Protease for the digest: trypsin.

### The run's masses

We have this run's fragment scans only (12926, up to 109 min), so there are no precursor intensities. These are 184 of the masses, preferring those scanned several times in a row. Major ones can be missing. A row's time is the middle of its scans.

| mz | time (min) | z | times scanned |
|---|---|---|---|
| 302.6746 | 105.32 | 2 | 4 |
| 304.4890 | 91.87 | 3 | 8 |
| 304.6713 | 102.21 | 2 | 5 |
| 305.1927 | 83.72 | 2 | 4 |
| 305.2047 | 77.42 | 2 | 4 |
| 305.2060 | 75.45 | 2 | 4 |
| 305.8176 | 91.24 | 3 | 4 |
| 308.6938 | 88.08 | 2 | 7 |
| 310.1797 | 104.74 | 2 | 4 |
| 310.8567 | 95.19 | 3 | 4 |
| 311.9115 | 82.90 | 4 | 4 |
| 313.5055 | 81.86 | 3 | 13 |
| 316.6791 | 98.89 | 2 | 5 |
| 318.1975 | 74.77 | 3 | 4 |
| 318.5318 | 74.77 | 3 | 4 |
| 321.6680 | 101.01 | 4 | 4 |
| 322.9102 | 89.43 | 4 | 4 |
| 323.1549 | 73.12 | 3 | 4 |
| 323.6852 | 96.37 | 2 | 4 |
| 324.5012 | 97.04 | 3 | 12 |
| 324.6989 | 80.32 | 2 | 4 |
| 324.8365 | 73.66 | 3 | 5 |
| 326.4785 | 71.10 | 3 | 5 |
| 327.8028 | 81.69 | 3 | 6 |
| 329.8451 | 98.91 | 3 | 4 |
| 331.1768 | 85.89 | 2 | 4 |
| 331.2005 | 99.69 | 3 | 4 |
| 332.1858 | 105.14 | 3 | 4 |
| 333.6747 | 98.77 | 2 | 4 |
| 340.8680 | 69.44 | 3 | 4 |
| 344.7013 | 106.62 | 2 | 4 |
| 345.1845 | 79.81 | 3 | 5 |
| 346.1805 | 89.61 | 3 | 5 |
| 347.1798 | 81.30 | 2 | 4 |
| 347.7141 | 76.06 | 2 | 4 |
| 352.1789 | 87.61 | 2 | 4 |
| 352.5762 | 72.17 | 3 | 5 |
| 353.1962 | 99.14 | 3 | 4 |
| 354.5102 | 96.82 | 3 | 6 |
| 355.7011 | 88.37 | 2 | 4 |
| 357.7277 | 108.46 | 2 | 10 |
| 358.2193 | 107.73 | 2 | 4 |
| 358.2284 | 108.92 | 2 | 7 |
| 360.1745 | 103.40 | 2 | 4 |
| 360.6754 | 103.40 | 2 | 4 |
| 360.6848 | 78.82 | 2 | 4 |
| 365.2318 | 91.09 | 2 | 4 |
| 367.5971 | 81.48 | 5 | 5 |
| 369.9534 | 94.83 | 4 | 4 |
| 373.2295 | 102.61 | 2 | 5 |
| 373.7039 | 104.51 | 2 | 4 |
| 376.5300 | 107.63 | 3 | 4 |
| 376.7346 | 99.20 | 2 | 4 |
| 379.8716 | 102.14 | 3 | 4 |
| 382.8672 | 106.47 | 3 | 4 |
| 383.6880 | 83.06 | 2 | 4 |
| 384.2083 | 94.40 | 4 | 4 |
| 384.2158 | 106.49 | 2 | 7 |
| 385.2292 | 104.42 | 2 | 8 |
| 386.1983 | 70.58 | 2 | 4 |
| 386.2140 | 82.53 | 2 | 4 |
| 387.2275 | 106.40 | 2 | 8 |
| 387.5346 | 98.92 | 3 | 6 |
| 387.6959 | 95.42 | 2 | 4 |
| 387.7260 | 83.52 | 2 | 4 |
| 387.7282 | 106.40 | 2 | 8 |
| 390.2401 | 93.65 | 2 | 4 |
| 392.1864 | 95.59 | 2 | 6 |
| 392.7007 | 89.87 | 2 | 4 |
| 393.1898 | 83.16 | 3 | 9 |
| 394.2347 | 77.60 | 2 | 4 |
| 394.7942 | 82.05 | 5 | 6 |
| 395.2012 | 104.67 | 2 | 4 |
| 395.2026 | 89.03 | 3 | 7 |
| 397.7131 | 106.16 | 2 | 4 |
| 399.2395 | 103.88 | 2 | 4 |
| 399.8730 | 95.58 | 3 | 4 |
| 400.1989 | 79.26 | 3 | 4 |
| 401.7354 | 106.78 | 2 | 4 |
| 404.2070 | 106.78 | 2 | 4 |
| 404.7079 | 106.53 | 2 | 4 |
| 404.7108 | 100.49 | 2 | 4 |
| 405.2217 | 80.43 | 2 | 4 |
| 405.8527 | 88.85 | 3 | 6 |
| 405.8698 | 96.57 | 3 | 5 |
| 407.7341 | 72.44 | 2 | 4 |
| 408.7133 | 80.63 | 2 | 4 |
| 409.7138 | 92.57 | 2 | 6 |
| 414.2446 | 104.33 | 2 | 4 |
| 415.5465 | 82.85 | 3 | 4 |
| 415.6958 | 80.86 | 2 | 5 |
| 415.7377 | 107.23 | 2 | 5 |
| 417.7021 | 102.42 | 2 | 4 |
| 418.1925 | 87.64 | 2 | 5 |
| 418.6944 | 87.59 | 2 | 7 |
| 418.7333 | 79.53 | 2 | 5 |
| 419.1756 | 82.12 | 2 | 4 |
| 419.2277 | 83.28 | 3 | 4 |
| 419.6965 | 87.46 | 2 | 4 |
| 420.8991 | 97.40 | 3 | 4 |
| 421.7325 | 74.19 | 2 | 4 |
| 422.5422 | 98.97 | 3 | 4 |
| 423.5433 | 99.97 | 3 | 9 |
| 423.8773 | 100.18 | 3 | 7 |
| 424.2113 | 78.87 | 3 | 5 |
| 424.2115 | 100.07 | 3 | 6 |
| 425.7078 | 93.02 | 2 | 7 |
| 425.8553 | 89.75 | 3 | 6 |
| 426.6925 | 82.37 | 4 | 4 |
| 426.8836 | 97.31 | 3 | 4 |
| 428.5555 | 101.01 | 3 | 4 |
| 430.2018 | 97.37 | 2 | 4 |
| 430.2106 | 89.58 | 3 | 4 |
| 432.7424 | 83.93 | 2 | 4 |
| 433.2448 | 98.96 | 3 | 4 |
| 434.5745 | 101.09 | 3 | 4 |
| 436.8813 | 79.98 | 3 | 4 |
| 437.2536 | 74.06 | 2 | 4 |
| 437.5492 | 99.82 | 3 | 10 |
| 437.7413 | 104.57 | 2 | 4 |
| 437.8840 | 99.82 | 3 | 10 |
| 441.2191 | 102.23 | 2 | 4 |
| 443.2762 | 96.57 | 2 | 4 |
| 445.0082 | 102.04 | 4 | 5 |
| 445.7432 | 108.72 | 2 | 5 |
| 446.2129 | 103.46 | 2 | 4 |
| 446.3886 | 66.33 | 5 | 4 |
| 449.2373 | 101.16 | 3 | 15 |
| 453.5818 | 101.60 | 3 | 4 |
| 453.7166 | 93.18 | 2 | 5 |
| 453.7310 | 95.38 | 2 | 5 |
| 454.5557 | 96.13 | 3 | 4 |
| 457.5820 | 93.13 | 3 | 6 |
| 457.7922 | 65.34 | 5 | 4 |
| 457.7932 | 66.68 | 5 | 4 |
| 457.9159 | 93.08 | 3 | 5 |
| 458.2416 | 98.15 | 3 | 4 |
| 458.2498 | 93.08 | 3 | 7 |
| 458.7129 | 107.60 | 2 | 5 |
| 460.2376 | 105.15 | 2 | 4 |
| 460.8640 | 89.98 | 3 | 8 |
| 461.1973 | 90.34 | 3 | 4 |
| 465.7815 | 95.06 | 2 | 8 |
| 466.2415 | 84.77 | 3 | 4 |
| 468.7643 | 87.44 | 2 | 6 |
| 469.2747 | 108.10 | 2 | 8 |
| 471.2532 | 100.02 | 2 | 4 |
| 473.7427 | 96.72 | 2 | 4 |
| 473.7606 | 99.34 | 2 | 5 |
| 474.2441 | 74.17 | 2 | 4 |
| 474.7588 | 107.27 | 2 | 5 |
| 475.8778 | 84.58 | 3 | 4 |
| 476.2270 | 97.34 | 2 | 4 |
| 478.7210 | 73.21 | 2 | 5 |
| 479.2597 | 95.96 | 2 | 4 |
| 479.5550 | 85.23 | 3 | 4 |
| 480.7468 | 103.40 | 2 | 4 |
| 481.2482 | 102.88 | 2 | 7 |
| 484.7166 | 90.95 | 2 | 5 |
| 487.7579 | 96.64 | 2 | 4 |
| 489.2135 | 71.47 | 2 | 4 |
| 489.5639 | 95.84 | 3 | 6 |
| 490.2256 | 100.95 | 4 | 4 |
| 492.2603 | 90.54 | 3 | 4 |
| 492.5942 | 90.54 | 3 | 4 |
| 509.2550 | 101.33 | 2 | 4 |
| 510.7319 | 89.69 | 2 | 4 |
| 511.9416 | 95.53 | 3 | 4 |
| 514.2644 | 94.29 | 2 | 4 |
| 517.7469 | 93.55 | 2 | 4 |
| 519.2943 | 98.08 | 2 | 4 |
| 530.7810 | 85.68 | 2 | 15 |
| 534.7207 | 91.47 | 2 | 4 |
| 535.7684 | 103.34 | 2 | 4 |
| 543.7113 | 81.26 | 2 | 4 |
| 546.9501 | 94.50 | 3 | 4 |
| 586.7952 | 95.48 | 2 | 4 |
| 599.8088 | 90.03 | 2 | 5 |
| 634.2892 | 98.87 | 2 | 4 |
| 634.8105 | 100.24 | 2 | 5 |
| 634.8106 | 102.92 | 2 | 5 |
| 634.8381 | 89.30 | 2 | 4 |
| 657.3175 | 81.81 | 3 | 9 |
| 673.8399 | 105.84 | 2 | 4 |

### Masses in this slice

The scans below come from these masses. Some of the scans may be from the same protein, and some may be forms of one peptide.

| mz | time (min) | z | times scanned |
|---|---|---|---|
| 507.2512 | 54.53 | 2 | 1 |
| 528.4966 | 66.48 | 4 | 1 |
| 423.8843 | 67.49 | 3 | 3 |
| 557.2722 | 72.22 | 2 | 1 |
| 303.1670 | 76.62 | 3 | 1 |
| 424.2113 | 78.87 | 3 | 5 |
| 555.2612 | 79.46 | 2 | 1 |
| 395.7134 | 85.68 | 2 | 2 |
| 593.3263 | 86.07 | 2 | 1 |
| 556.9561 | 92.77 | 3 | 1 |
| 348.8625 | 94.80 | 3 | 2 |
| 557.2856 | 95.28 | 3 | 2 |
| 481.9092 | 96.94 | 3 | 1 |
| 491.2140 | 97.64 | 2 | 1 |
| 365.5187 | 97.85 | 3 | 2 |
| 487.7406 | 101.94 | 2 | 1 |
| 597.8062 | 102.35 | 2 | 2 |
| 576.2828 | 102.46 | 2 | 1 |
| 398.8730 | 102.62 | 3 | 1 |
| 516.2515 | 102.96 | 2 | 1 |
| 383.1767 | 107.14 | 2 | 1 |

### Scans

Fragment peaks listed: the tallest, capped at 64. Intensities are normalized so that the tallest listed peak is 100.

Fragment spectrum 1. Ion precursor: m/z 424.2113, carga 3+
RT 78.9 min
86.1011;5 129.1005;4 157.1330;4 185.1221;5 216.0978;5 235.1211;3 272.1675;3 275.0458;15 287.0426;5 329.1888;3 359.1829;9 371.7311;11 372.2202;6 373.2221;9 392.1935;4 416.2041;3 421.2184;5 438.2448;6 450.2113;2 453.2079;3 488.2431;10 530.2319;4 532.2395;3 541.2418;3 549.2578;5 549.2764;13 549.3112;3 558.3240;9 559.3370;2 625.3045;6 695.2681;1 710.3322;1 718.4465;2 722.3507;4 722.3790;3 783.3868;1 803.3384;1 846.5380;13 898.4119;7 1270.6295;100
Rank 1: RTYQPHN[+0.9840]TPR - 0.99
Source protein: Large ribosomal subunit protein bL34 (rpmH, P66246)
Fragment matches:
272.1675,y2
373.2221,y3
488.2431,y4
625.3045,y5
722.3507,y6
421.2184,b3
549.2764,b4
783.3868,b6
392.1935,b6^2+
898.4119,b7
549.2578,y9-17^2+
1270.6295,parent

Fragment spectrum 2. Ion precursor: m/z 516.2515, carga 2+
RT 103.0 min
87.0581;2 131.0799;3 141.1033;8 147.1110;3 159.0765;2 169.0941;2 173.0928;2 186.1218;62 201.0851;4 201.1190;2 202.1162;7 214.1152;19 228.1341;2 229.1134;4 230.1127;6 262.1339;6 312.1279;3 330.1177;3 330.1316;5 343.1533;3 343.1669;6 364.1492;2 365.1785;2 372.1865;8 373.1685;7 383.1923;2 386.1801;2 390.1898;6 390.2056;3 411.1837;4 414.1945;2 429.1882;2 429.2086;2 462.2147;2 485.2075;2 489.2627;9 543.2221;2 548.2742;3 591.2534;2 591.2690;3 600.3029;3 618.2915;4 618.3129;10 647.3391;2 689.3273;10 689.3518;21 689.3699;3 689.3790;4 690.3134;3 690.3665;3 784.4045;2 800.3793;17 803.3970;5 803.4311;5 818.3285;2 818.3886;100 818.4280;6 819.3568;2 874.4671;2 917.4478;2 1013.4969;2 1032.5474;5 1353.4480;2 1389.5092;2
Rank 1: [+57.0215]-GVEAEVQDK - 0.85
Source protein: Plasminogen-binding protein PgbB (pgbB, O25534)
Fragment matches:
147.1110,y1
390.2056,y3
489.2627,y4
618.3129,y5
689.3518,y6
818.3886,y7
917.4478,y8
214.1152,b2
343.1669,b3
414.1945,b4
372.1865,y3-18
373.1685,y3-17
600.3029,y5-18
800.3793,y7-18
186.1218,a2
173.0928,EA-28 internal
201.0851,EA internal
228.1341,VQ internal

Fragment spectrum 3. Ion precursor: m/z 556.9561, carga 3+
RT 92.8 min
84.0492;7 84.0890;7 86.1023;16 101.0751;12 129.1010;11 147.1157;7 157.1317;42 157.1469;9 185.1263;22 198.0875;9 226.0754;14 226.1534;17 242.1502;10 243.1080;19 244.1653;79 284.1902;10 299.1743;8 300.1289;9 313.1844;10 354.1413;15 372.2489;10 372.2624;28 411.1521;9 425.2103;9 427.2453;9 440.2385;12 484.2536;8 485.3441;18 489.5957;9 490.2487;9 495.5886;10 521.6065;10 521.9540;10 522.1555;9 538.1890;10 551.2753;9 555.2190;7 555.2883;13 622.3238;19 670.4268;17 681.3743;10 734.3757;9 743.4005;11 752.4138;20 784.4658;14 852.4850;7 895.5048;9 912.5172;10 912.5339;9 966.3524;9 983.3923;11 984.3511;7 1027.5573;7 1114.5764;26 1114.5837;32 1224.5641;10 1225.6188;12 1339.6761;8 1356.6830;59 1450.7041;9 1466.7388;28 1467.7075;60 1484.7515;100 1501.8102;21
Rank 1: ALQNQSDQNNAIKPK - 0.99
Source protein: SurA protein (F7218_06680, A0A7K1P1R7)
Fragment matches:
147.1157,y1
244.1653,y2
372.2624,y3
485.3441,y4
670.4268,y6
784.4658,y7
912.5339,y8
1027.5573,y9
1114.5837,y10
1356.6830,y12
1484.7515,y13
495.5886,y13^3+
185.1263,b2
313.1844,b3
555.2883,b5
129.1010,y1-18
226.1534,y2-18
895.5048,y8-17
1225.6188,y11-17
1339.6761,y12-17
1466.7388,y13-18
1467.7075,y13-17
734.3757,y13-17^2+
157.1317,a2
551.2753,parent-17^3+
242.1502,LQ internal
243.1080,QN internal
300.1289,NNA internal
484.2536,LQNQ internal

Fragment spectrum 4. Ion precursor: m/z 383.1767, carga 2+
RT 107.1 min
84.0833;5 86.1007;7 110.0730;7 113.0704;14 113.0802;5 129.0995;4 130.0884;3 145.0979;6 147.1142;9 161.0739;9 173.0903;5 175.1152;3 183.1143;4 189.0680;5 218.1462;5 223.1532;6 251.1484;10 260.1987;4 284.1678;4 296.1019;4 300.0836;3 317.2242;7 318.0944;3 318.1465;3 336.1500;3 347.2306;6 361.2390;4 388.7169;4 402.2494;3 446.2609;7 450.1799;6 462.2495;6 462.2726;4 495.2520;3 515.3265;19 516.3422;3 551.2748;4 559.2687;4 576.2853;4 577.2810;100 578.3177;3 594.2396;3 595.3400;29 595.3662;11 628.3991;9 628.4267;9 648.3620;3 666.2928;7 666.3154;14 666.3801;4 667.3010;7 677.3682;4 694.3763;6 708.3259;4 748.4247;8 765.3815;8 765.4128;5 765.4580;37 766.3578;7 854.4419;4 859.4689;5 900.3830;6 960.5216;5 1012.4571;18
Rank 1: GMDDSLK - 0.90
Source protein: Basal-body rod modification protein FlgD (B0X56_06135, A0ABD6QW39)
Fragment matches:
147.1142,y1
260.1987,y2
347.2306,y3
462.2495,y4
577.2810,y5
708.3259,y6
189.0680,b2
130.0884,y1-17
559.2687,y5-18
161.0739,a2
300.0836,DDS-18 internal
318.0944,DDS internal

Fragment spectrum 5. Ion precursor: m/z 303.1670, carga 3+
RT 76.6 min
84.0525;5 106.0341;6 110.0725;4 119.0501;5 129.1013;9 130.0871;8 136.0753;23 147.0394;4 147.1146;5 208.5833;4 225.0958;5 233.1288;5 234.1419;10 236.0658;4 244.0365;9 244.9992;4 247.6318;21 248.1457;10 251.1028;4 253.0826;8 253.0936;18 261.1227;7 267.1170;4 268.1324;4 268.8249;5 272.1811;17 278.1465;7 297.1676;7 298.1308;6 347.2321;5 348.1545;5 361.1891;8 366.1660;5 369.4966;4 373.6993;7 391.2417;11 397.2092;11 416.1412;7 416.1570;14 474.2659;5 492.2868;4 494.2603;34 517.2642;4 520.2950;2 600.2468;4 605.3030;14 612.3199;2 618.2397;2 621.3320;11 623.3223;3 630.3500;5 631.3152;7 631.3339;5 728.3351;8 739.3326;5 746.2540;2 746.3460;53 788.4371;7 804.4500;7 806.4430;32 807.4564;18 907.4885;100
Rank 1: TGKTELMK - 0.95
Source protein: Transcription termination factor Rho (rho, P56466)
Fragment matches:
147.1146,y1
391.2417,y3
621.3320,y5
806.4430,y7
517.2642,b5
630.3500,b6
130.0871,y1-17
261.1227,y2-17
788.4371,y7-18
297.1676,parent-18^3+

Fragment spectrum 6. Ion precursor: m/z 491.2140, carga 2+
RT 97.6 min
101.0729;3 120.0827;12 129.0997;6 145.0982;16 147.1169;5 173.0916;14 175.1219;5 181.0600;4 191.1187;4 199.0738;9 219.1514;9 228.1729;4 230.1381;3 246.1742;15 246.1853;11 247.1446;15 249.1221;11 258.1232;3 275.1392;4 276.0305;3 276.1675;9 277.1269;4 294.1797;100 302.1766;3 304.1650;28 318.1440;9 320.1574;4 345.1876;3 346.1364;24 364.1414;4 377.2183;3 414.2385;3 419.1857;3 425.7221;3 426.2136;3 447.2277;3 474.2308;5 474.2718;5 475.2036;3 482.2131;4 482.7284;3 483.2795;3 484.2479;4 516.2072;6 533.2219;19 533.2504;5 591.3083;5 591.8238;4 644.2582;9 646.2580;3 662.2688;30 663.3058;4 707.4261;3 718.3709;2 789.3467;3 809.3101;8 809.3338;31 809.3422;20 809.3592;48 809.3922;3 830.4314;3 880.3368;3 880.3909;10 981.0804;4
Rank 1: TAFENDER - 0.99
Source protein: SDR family oxidoreductase (F7218_07675, A0A7K1P1Z2)
Fragment matches:
175.1219,y1
304.1650,y2
419.1857,y3
533.2219,y4
662.2688,y5
809.3422,y6
880.3909,y7
173.0916,b2
320.1574,b3
516.2072,y4-17
644.2582,y5-18
145.0982,a2
482.2131,parent-18^2+
120.0827,immonium F

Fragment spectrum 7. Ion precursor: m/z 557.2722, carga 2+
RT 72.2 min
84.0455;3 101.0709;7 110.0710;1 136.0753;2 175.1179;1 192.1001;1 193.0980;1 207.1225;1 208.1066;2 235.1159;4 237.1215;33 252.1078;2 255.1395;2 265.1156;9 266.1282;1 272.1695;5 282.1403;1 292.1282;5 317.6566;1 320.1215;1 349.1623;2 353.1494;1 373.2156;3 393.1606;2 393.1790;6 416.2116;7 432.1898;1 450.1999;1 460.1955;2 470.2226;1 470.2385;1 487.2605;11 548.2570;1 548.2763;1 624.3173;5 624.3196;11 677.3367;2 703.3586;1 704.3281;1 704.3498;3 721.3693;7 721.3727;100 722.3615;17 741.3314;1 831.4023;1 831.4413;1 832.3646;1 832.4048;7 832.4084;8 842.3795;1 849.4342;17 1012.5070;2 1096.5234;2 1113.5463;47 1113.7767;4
Relative to scan 1, the neutral mass is about 157.08 Da lighter. Shared peaks include that scan's y2 and y3. Shifted by that mass: that scan's b7 to 741.3314 (b6 here).
Rank 1: TYQPHNTPR - 0.99
Source protein: Large ribosomal subunit protein bL34 (rpmH, P66246)
Fragment matches:
175.1179,y1
272.1695,y2
373.2156,y3
487.2605,y4
624.3196,y5
721.3727,y6
849.4342,y7
1012.5070,y8
265.1156,b2
393.1790,b3
741.3314,b6
842.3795,b7
470.2226,b8^2+
470.2385,y4-17
703.3586,y6-18
704.3498,y6-17
832.4048,y7-17
416.2116,y7-18^2+
237.1215,a2
548.2763,parent-18^2+
1113.5463,parent
252.1078,HN internal
292.1282,YQ internal
349.1623,PHN internal
84.0455,immonium Q-17
101.0709,immonium Q
110.0710,immonium H
136.0753,immonium Y

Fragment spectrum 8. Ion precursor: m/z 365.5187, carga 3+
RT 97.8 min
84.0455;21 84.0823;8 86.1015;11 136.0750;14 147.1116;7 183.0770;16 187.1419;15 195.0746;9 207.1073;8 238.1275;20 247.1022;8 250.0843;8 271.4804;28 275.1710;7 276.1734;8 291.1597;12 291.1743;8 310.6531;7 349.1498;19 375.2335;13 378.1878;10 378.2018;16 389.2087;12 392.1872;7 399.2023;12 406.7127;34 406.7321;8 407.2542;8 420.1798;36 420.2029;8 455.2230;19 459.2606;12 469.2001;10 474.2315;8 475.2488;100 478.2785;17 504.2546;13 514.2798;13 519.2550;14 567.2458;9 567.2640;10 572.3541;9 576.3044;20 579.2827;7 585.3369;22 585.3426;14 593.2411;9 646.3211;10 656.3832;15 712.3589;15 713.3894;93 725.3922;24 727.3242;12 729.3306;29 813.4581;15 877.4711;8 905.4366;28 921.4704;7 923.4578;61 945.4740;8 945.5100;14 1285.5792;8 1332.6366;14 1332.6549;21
Rank 1: AYNAVTPSSGK - 0.99
Source protein: Transcription termination factor Rho (rho, P56466)
Fragment matches:
147.1116,y1
378.2018,y4
475.2488,y5
238.1275,y5^2+
576.3044,y6
349.1498,b3
420.1798,b4
519.2550,b5
136.0750,immonium Y

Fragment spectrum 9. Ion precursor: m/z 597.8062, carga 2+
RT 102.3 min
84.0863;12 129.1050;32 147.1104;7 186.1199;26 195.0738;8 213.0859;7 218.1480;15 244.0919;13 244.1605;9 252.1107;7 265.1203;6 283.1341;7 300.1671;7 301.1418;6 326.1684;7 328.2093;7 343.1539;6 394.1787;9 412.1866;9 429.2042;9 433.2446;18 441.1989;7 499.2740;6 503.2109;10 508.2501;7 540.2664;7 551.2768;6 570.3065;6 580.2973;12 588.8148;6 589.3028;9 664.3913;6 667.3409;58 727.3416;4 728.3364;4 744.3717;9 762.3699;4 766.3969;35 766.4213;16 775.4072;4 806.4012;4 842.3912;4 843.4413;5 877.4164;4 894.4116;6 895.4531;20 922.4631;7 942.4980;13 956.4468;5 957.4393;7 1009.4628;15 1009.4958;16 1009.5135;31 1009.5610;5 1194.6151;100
Rank 1: GKNEVSFSQAK - 0.99
Source protein: SurA protein (F7218_06680, A0A7K1P1R7)
Fragment matches:
147.1104,y1
218.1480,y2
433.2446,y4
667.3409,y6
766.4213,y7
895.4531,y8
1009.4958,y9
300.1671,b3
429.2042,b4
762.3699,b7
412.1866,b4-17
744.3717,b7-18
588.8148,parent-18^2+
589.3028,parent-17^2+
1194.6151,parent

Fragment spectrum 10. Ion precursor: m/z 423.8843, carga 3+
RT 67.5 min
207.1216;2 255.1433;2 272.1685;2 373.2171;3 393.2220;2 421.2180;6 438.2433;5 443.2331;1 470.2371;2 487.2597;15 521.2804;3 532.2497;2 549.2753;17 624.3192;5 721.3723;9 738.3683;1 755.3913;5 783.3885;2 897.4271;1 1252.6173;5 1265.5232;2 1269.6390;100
Compared with scan 1, this peptide measures about 0.98 Da lighter. The peaks in common include scan 1's b3, b4, b6, y2 and y3. Shifted by that mass: scan 1's b7 to 897.4271, y4 to 487.2597, y5 to 624.3192, y6 to 721.3723.
Rank 1: RTYQPHNTPR - 0.99
Source protein: Large ribosomal subunit protein bL34 (rpmH, P66246)
Fragment matches:
272.1685,y2
373.2171,y3
487.2597,y4
624.3192,y5
721.3723,y6
421.2180,b3
549.2753,b4
783.3885,b6
897.4271,b7
255.1433,y2-17
470.2371,y4-17
532.2497,b4-17
393.2220,a3
521.2804,a4
755.3913,a6
1269.6390,parent

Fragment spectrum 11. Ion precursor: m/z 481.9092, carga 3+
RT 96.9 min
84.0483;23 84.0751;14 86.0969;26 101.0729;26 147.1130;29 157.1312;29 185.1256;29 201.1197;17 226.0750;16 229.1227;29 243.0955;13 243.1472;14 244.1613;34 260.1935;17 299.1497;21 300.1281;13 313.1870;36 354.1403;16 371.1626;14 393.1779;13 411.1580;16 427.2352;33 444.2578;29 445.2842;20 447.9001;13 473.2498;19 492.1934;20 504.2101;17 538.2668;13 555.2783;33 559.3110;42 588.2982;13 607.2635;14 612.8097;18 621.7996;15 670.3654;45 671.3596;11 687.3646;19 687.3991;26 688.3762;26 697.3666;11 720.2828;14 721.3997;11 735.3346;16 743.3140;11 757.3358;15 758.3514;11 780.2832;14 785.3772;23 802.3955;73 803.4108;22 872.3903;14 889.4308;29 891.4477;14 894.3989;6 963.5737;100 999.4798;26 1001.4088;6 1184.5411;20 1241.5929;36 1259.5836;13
Compared with scan 3, this peptide measures about 225.14 Da lighter. Shared peaks include that scan's b2, b3, b5 and y1. Shifted by that mass: that scan's y6 to 445.2842 (y4 here), y7 to 559.3110 (y5 here), y10 to 889.4308 (y8 here), y13 to 1259.5836 (y11 here).
Rank 1: ALQNQSDQNNAIK - 0.99
Source protein: SurA protein (F7218_06680, A0A7K1P1R7)
Fragment matches:
147.1130,y1
260.1935,y2
445.2842,y4
559.3110,y5
687.3646,y6
802.3955,y7
889.4308,y8
1259.5836,y11
185.1256,b2
313.1870,b3
427.2352,b4
555.2783,b5
757.3358,b7
1184.5411,b11
785.3772,y7-17
872.3903,y8-17
999.4798,y9-18
1241.5929,y11-18
621.7996,y11-17^2+
538.2668,b5-17
157.1312,a2
300.1281,NNA internal
371.1626,QNQ internal
86.0969,immonium L/I

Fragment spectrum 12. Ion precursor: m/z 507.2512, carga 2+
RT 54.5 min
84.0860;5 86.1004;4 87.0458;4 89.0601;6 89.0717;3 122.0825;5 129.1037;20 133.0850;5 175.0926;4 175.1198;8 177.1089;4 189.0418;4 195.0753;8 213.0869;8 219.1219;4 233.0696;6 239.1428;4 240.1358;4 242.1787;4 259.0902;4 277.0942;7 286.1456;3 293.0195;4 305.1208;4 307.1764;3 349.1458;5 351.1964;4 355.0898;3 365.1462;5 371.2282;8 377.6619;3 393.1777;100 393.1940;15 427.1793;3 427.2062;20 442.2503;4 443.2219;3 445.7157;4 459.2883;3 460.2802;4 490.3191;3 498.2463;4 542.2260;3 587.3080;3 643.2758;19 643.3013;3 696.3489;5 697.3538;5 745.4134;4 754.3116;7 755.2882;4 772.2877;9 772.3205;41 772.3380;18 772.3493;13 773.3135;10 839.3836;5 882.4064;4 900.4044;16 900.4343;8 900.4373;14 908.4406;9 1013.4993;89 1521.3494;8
Rank 1: IKETDHDR - 0.99
Source protein: Neuraminyllactose-binding hemagglutinin (F7218_05985, A0A7K1P149)
Fragment matches:
175.1198,y1
427.2062,y3
542.2260,y4
643.2758,y5
772.3205,y6
900.4044,y7
371.2282,b3
587.3080,b5
839.3836,b7
754.3116,y6-18
755.2882,y6-17
377.6619,y6-18^2+
882.4064,y7-18
498.2463,parent-18^2+
1013.4993,parent

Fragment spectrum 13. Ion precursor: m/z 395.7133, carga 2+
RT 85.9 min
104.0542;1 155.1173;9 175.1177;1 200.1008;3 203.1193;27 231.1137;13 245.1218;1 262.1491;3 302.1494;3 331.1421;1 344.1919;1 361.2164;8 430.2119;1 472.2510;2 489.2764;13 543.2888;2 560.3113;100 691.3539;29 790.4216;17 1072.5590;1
Rank 1: VMAQVSR - 0.99
Source protein: Neuraminyllactose-binding hemagglutinin (F7218_05985, A0A7K1P149)
Fragment matches:
175.1177,y1
262.1491,y2
361.2164,y3
489.2764,y4
560.3113,y5
691.3539,y6
231.1137,b2
302.1494,b3
430.2119,b4
245.1218,y2-17
344.1919,y3-17
472.2510,y4-17
543.2888,y5-17
203.1193,a2
790.4216,parent
200.1008,AQ internal
331.1421,MAQ internal
104.0542,immonium M

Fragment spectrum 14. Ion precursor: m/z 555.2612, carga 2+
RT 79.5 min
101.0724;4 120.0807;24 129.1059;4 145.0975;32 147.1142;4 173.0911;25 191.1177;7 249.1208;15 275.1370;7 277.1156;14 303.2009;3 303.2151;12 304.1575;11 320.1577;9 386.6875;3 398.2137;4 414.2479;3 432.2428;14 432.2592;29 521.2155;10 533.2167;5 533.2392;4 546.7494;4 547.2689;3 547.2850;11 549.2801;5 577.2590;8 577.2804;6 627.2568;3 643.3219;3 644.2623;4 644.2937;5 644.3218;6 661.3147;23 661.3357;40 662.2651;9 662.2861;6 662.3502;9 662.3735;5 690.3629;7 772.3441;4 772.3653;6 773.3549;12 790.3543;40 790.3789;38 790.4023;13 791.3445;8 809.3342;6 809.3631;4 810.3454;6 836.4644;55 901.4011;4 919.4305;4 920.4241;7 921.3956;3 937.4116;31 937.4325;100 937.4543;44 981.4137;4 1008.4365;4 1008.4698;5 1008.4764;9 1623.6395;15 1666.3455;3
Compared with scan 6, the neutral mass is about 128.09 Da heavier. Shared peaks include scan 6's b2 and b3. Shifted by that mass: that scan's y1 to 303.2151 (y2 here), y2 to 432.2592 (y3 here), y3 to 547.2850 (y4 here), y5 to 790.3789 (y6 here), y6 to 937.4325 (y7 here).
Rank 1: TAFENDERK - 0.99
Source protein: SDR family oxidoreductase (F7218_07675, A0A7K1P1Z2)
Fragment matches:
147.1142,y1
303.2151,y2
432.2592,y3
547.2850,y4
661.3357,y5
790.3789,y6
937.4325,y7
1008.4764,y8
173.0911,b2
320.1577,b3
414.2479,y3-18
643.3219,y5-18
644.2937,y5-17
772.3653,y6-18
773.3549,y6-17
386.6875,y6-18^2+
919.4305,y7-18
920.4241,y7-17
145.0975,a2
546.7494,parent-17^2+
120.0807,immonium F

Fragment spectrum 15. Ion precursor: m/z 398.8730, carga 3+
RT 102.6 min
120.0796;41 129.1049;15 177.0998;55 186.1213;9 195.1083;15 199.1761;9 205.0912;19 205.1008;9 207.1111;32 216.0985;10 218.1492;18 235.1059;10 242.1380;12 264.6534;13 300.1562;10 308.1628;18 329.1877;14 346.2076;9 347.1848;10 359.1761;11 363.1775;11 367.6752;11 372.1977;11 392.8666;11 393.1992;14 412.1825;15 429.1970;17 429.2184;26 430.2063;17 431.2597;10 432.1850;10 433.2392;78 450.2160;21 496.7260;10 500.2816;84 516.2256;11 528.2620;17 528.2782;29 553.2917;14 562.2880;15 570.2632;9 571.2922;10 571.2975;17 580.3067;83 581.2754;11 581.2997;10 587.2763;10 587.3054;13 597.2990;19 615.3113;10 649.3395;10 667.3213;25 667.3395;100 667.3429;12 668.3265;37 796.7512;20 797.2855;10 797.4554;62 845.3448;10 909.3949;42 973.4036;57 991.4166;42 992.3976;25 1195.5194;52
The same neutral mass as scan 9, at another charge and at about the same time. Recurring here: scan 9's y2, y4 and y6.
Rank 1: GKNEVSFSQAK - 0.99
Source protein: SurA protein (F7218_06680, A0A7K1P1R7)
Fragment matches:
218.1492,y2
346.2076,y3
433.2392,y4
580.3067,y5
667.3395,y6
186.1213,b2
528.2782,b5
615.3113,b6
412.1825,b4-17
597.2990,b6-18
500.2816,a5
392.8666,parent-18^3+
393.1992,parent-17^3+
120.0796,immonium F

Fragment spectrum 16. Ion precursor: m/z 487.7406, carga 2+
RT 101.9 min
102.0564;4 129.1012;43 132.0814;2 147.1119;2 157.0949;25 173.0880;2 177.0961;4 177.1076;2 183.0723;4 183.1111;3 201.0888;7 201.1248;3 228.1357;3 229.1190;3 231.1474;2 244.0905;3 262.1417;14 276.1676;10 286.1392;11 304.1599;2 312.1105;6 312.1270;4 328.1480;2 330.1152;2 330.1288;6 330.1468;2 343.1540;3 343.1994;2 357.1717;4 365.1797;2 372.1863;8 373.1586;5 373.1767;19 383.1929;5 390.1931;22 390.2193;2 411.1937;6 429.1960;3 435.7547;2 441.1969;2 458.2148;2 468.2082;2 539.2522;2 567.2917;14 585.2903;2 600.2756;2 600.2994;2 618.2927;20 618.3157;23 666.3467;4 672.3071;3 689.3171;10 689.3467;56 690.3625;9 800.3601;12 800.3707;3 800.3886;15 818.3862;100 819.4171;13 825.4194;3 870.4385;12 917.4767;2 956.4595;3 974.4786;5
Relative to scan 2, this peptide measures about 57.02 Da lighter. The peaks in common include scan 2's y1, y5, y6 and y7. Shifted by that mass: scan 2's b2 to 157.0949, b3 to 286.1392, b4 to 357.1717.
Rank 1: GVEAEVQDK - 0.99
Source protein: Plasminogen-binding protein PgbB (pgbB, O25534)
Fragment matches:
147.1119,y1
262.1417,y2
390.1931,y3
618.3157,y5
689.3467,y6
818.3862,y7
157.0949,b2
286.1392,b3
357.1717,b4
585.2903,b6
372.1863,y3-18
373.1767,y3-17
600.2994,y5-18
672.3071,y6-17
800.3707,y7-18
468.2082,b5-18
129.1012,a2
974.4786,parent
201.1248,VE-28 internal
228.1357,VQ internal
229.1190,VE internal
244.0905,QD internal
330.1288,EAE internal
429.1960,VEAE internal

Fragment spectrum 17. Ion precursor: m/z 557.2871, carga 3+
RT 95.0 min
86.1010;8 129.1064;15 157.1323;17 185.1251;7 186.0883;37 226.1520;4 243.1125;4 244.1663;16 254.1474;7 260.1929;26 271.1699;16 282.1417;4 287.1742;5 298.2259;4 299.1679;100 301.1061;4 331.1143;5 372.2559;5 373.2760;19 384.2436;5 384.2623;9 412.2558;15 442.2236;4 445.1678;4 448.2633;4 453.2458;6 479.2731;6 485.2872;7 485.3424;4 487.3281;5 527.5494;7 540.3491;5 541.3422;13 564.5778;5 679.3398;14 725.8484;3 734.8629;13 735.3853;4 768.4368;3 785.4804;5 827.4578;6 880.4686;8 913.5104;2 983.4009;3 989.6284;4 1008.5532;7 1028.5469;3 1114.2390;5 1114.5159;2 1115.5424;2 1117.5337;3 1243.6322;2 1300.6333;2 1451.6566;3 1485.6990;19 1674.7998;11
Rank 1: ALQNQSDQN[+0.9840]NAIKPK - 0.50; or ALQNQSDQNN[+0.9840]AIKPK - 0.35; or ALQNQSDQ[+0.9840]NNAIKPK - 0.10
Too few site-determining ions to place the modification firmly.
Source protein: SurA protein (F7218_06680, A0A7K1P1R7)
Fragment matches under the best match:
244.1663,y2
372.2559,y3
485.3424,y4
913.5104,y8
1028.5469,y9
1243.6322,y11
679.3398,y12^2+
185.1251,b2
768.4368,y7-17
734.8629,y13-17^2+
983.4009,b9-17
157.1323,a2

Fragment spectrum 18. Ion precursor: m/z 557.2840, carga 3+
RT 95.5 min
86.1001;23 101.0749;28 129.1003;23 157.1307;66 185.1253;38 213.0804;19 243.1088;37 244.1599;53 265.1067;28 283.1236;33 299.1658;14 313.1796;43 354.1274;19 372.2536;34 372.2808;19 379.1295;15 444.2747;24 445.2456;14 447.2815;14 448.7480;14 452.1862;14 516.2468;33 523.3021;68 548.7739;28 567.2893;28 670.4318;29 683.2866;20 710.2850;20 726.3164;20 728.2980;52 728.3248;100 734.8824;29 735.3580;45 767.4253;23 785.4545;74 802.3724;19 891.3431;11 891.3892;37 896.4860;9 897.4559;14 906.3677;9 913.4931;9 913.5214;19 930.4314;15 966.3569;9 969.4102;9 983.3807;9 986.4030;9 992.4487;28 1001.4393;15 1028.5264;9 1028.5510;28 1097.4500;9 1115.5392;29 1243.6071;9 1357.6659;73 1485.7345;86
Relative to scan 3, this peptide measures about 0.98 Da heavier. Shared peaks include scan 3's b2, y3 and y6. Moved by the same mass: that scan's y7 to 785.4545, y8 to 913.5214, y9 to 1028.5264, y12 to 1357.6659, y13 to 1485.7345.
Rank 1: ALQNQSDQN[+0.9840]NAIKPK - 0.85; or ALQNQSDQNN[+0.9840]AIKPK - 0.10
Too few site-determining ions to place the modification firmly.
Source protein: SurA protein (F7218_06680, A0A7K1P1R7)
Fragment matches under the best match:
372.2536,y3
670.4318,y6
785.4545,y7
913.5214,y8
1028.5264,y9
1243.6071,y11
1357.6659,y12
1485.7345,y13
185.1253,b2
129.1003,y1-18
896.4860,y8-17
448.7480,y8-17^2+
1097.4500,b10-17
157.1307,a2

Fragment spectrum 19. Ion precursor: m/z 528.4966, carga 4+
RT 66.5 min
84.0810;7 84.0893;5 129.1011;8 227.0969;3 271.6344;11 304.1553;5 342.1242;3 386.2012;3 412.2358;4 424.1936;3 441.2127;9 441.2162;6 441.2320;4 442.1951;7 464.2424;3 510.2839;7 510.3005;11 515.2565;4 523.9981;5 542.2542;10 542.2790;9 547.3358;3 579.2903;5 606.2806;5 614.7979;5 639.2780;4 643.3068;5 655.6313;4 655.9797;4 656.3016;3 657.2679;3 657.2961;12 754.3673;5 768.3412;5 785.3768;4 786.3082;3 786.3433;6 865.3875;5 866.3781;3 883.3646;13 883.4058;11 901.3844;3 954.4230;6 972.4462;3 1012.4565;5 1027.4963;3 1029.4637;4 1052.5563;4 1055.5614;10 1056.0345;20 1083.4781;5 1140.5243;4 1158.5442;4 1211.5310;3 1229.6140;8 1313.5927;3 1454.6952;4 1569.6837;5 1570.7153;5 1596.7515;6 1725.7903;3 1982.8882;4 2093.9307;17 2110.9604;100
Rank 1: KQEETQRQEAPEDTHER - 0.99
Source protein: Uncharacterized protein (HG562_01950, A0AAE7TS88)
Fragment matches:
441.2162,y3
271.6344,y4^2+
657.2961,y5
786.3433,y6
883.4058,y7
442.1951,y7^2+
954.4230,y8
1083.4781,y9
1211.5310,y10
1596.7515,y13
1725.7903,y14
1982.8882,y16
386.2012,b3
579.2903,b9^2+
614.7979,b10^2+
1454.6952,b12
1569.6837,b13
424.1936,y3-17
639.2780,y5-18
768.3412,y6-18
865.3875,y7-18
866.3781,y7-17
1140.5243,b9-17
606.2806,b10-17^2+
523.9981,parent-18^4+
515.2565,ETQR internal
84.0810,immonium K-17

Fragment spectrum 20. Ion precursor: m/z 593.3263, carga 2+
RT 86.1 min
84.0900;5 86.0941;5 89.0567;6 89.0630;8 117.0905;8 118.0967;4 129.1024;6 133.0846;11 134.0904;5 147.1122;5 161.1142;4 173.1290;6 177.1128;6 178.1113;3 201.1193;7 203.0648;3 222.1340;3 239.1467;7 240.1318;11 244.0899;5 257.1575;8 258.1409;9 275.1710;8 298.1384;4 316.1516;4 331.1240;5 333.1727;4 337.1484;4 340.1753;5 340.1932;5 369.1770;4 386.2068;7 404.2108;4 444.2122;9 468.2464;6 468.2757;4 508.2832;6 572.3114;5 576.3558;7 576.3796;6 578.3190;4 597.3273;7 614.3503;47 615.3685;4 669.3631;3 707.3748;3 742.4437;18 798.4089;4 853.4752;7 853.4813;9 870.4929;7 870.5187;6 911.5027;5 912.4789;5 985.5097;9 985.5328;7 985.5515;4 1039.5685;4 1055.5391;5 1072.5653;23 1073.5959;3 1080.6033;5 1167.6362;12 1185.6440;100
Rank 1: LSDQKPLEQK - 0.50; or LSDQKPIEQK - 0.50
The sequence fits with Ile and with Leu.
Source protein: Basal-body rod modification protein FlgD (B0X56_06135, A0ABD6QW39)
Fragment matches under the best match:
147.1122,y1
275.1710,y2
404.2108,y3
614.3503,y5
742.4437,y6
870.4929,y7
985.5328,y8
1072.5653,y9
316.1516,b3
444.2122,b4
572.3114,b5
669.3631,b6
129.1024,y1-18
258.1409,y2-17
386.2068,y3-18
597.3273,y5-17
853.4752,y7-17
1055.5391,y9-17
298.1384,b3-18
173.1290,a2
1185.6440,parent
331.1240,SDQ internal
468.2464,PLEQ internal
86.0941,immonium L/I

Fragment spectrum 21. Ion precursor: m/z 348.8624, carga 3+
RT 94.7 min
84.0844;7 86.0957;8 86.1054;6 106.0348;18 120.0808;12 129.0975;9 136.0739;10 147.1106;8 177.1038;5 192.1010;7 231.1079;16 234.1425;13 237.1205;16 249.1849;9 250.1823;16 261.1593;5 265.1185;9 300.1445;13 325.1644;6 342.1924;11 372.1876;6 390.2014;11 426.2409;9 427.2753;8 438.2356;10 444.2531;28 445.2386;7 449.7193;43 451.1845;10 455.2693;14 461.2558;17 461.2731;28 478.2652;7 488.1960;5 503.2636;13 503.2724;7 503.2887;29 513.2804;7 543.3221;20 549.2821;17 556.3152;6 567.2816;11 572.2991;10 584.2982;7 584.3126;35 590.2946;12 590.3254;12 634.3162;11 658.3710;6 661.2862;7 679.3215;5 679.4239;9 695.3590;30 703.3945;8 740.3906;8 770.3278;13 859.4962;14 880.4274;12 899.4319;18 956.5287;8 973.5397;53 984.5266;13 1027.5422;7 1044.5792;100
Rank 1: ANRLEINSK - 0.99
Source protein: Restriction endonuclease (HG562_01820, A0AAE7PLY7)
Fragment matches:
147.1106,y1
234.1425,y2
461.2731,y4
590.3254,y5
703.3945,y6
859.4962,y7
973.5397,y8
342.1924,b3
455.2693,b4
584.3126,b5
444.2531,y4-17
572.2991,y5-18
956.5287,y8-17
478.2652,y8-18^2+
325.1644,b3-17
567.2816,b5-17
427.2753,a4
556.3152,a5
1044.5792,parent
86.0957,immonium L/I

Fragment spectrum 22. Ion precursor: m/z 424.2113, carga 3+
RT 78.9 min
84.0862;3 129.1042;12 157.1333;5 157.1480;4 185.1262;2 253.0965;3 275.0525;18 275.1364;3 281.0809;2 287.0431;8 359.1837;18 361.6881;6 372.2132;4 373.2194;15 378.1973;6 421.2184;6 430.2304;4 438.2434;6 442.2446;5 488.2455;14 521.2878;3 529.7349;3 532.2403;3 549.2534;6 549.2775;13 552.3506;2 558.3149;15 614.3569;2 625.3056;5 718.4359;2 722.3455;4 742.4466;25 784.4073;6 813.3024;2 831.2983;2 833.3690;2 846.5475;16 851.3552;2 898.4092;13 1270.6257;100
Same precursor as scan 1 and at about the same time. Shared peaks include that scan's b3, b4, b7, y3, y4 and y5.
Rank 1: RTYQPHN[+0.9840]TPR - 0.99
Source protein: Large ribosomal subunit protein bL34 (rpmH, P66246)
Fragment matches:
373.2194,y3
488.2455,y4
625.3056,y5
421.2184,b3
549.2775,b4
898.4092,b7
549.2534,y9-17^2+
1270.6257,parent

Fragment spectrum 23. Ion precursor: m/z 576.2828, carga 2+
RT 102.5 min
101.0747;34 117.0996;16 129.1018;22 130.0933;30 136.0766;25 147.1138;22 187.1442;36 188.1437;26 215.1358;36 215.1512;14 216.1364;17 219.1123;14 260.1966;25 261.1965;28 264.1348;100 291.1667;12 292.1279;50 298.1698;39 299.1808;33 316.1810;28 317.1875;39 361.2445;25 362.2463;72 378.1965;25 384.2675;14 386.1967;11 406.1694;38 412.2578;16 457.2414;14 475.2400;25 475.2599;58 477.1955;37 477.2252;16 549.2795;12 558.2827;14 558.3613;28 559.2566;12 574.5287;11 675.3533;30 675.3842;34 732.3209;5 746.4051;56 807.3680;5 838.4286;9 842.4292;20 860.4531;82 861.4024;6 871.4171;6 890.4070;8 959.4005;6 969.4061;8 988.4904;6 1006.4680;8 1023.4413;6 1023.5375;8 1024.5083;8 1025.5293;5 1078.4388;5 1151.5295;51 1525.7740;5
Against scan 8, this peptide measures about 57.02 Da heavier. Recurring here: that scan's y1, y4 and y5. Shifted by that mass: scan 8's b3 to 406.1694.
Rank 1: [+57.0215]-AYNAVTPSSGK - 0.70
Source protein: Transcription termination factor Rho (rho, P56466), if the peptide is right
Fragment matches:
147.1138,y1
291.1667,y3
378.1965,y4
475.2599,y5
746.4051,y8
860.4531,y9
292.1279,b2
406.1694,b3
861.4024,b8
129.1018,y1-18
457.2414,y5-18
558.2827,y6-18
842.4292,y9-18
1006.4680,y10-17
559.2566,b5-17
264.1348,a2
136.0766,immonium Y

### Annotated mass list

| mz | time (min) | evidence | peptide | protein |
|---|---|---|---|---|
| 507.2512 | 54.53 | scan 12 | IKETDHDR | Neuraminyllactose-binding hemagglutinin (A0A7K1P149) |
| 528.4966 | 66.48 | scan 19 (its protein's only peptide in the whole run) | KQEETQRQEAPEDTHER | Uncharacterized protein (A0AAE7TS88) (rests on one peptide) |
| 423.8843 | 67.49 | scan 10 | RTYQPHNTPR | rpmH |
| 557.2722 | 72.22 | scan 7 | TYQPHNTPR | rpmH |
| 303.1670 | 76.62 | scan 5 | TGKTELMK | rho |
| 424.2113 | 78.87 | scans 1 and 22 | RTYQPHN[+0.9840]TPR | rpmH |
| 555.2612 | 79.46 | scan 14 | TAFENDERK | SDR family oxidoreductase (A0A7K1P1Z2) |
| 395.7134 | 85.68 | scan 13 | VMAQVSR | Neuraminyllactose-binding hemagglutinin (A0A7K1P149) |
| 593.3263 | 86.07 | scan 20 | LSDQKPLEQK (I or L uncertain) | Basal-body rod modification protein FlgD (A0ABD6QW39) |
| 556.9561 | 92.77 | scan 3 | ALQNQSDQNNAIKPK | SurA protein (A0A7K1P1R7) |
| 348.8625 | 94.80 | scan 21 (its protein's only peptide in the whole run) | ANRLEINSK | Restriction endonuclease (A0AAE7PLY7) (rests on one peptide) |
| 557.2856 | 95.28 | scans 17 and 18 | ALQNQSDQN[+0.9840]NAIKPK (site uncertain) | SurA protein (A0A7K1P1R7) |
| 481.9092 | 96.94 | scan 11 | ALQNQSDQNNAIK | SurA protein (A0A7K1P1R7) |
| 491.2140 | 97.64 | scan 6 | TAFENDER | SDR family oxidoreductase (A0A7K1P1Z2) |
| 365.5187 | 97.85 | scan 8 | AYNAVTPSSGK | rho |
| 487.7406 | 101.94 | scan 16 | GVEAEVQDK | pgbB |
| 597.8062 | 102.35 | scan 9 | GKNEVSFSQAK | SurA protein (A0A7K1P1R7) |
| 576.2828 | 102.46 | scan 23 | [+57.0215]-AYNAVTPSSGK (uncertain) | rho, if the peptide is right |
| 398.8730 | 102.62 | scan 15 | GKNEVSFSQAK | SurA protein (A0A7K1P1R7) |
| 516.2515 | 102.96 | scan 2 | [+57.0215]-GVEAEVQDK | pgbB |
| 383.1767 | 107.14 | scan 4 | GMDDSLK | Basal-body rod modification protein FlgD (A0ABD6QW39) |

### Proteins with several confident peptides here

- Scans 1, 7, 10 and 22: 2 peptides of Large ribosomal subunit protein bL34 (rpmH, P66246). These scans cover residues 3-12 of its 44 residues.
- Scans 3, 9, 11, 15, 17 and 18: 3 peptides of SurA protein (F7218_06680, A0A7K1P1R7). These scans cover residues 99-113 and 362-372 of its 406 residues.
- Scans 4 and 20: 2 peptides of Basal-body rod modification protein FlgD (B0X56_06135, A0ABD6QW39). These scans cover residues 109-115 and 299-308 of its 363 residues.
- Scans 5 and 8: 2 peptides of Transcription termination factor Rho (rho, P56466). These scans cover residues 201-208 and 292-302 of its 438 residues. Scan 23 may belong here too.
- Scans 6 and 14: 2 peptides of SDR family oxidoreductase (F7218_07675, A0A7K1P1Z2). These scans cover residues 191-199 of its 280 residues.
- Scans 12 and 13: 2 peptides of Neuraminyllactose-binding hemagglutinin (F7218_05985, A0A7K1P149). These scans cover residues 202-209 and 222-228 of its 249 residues.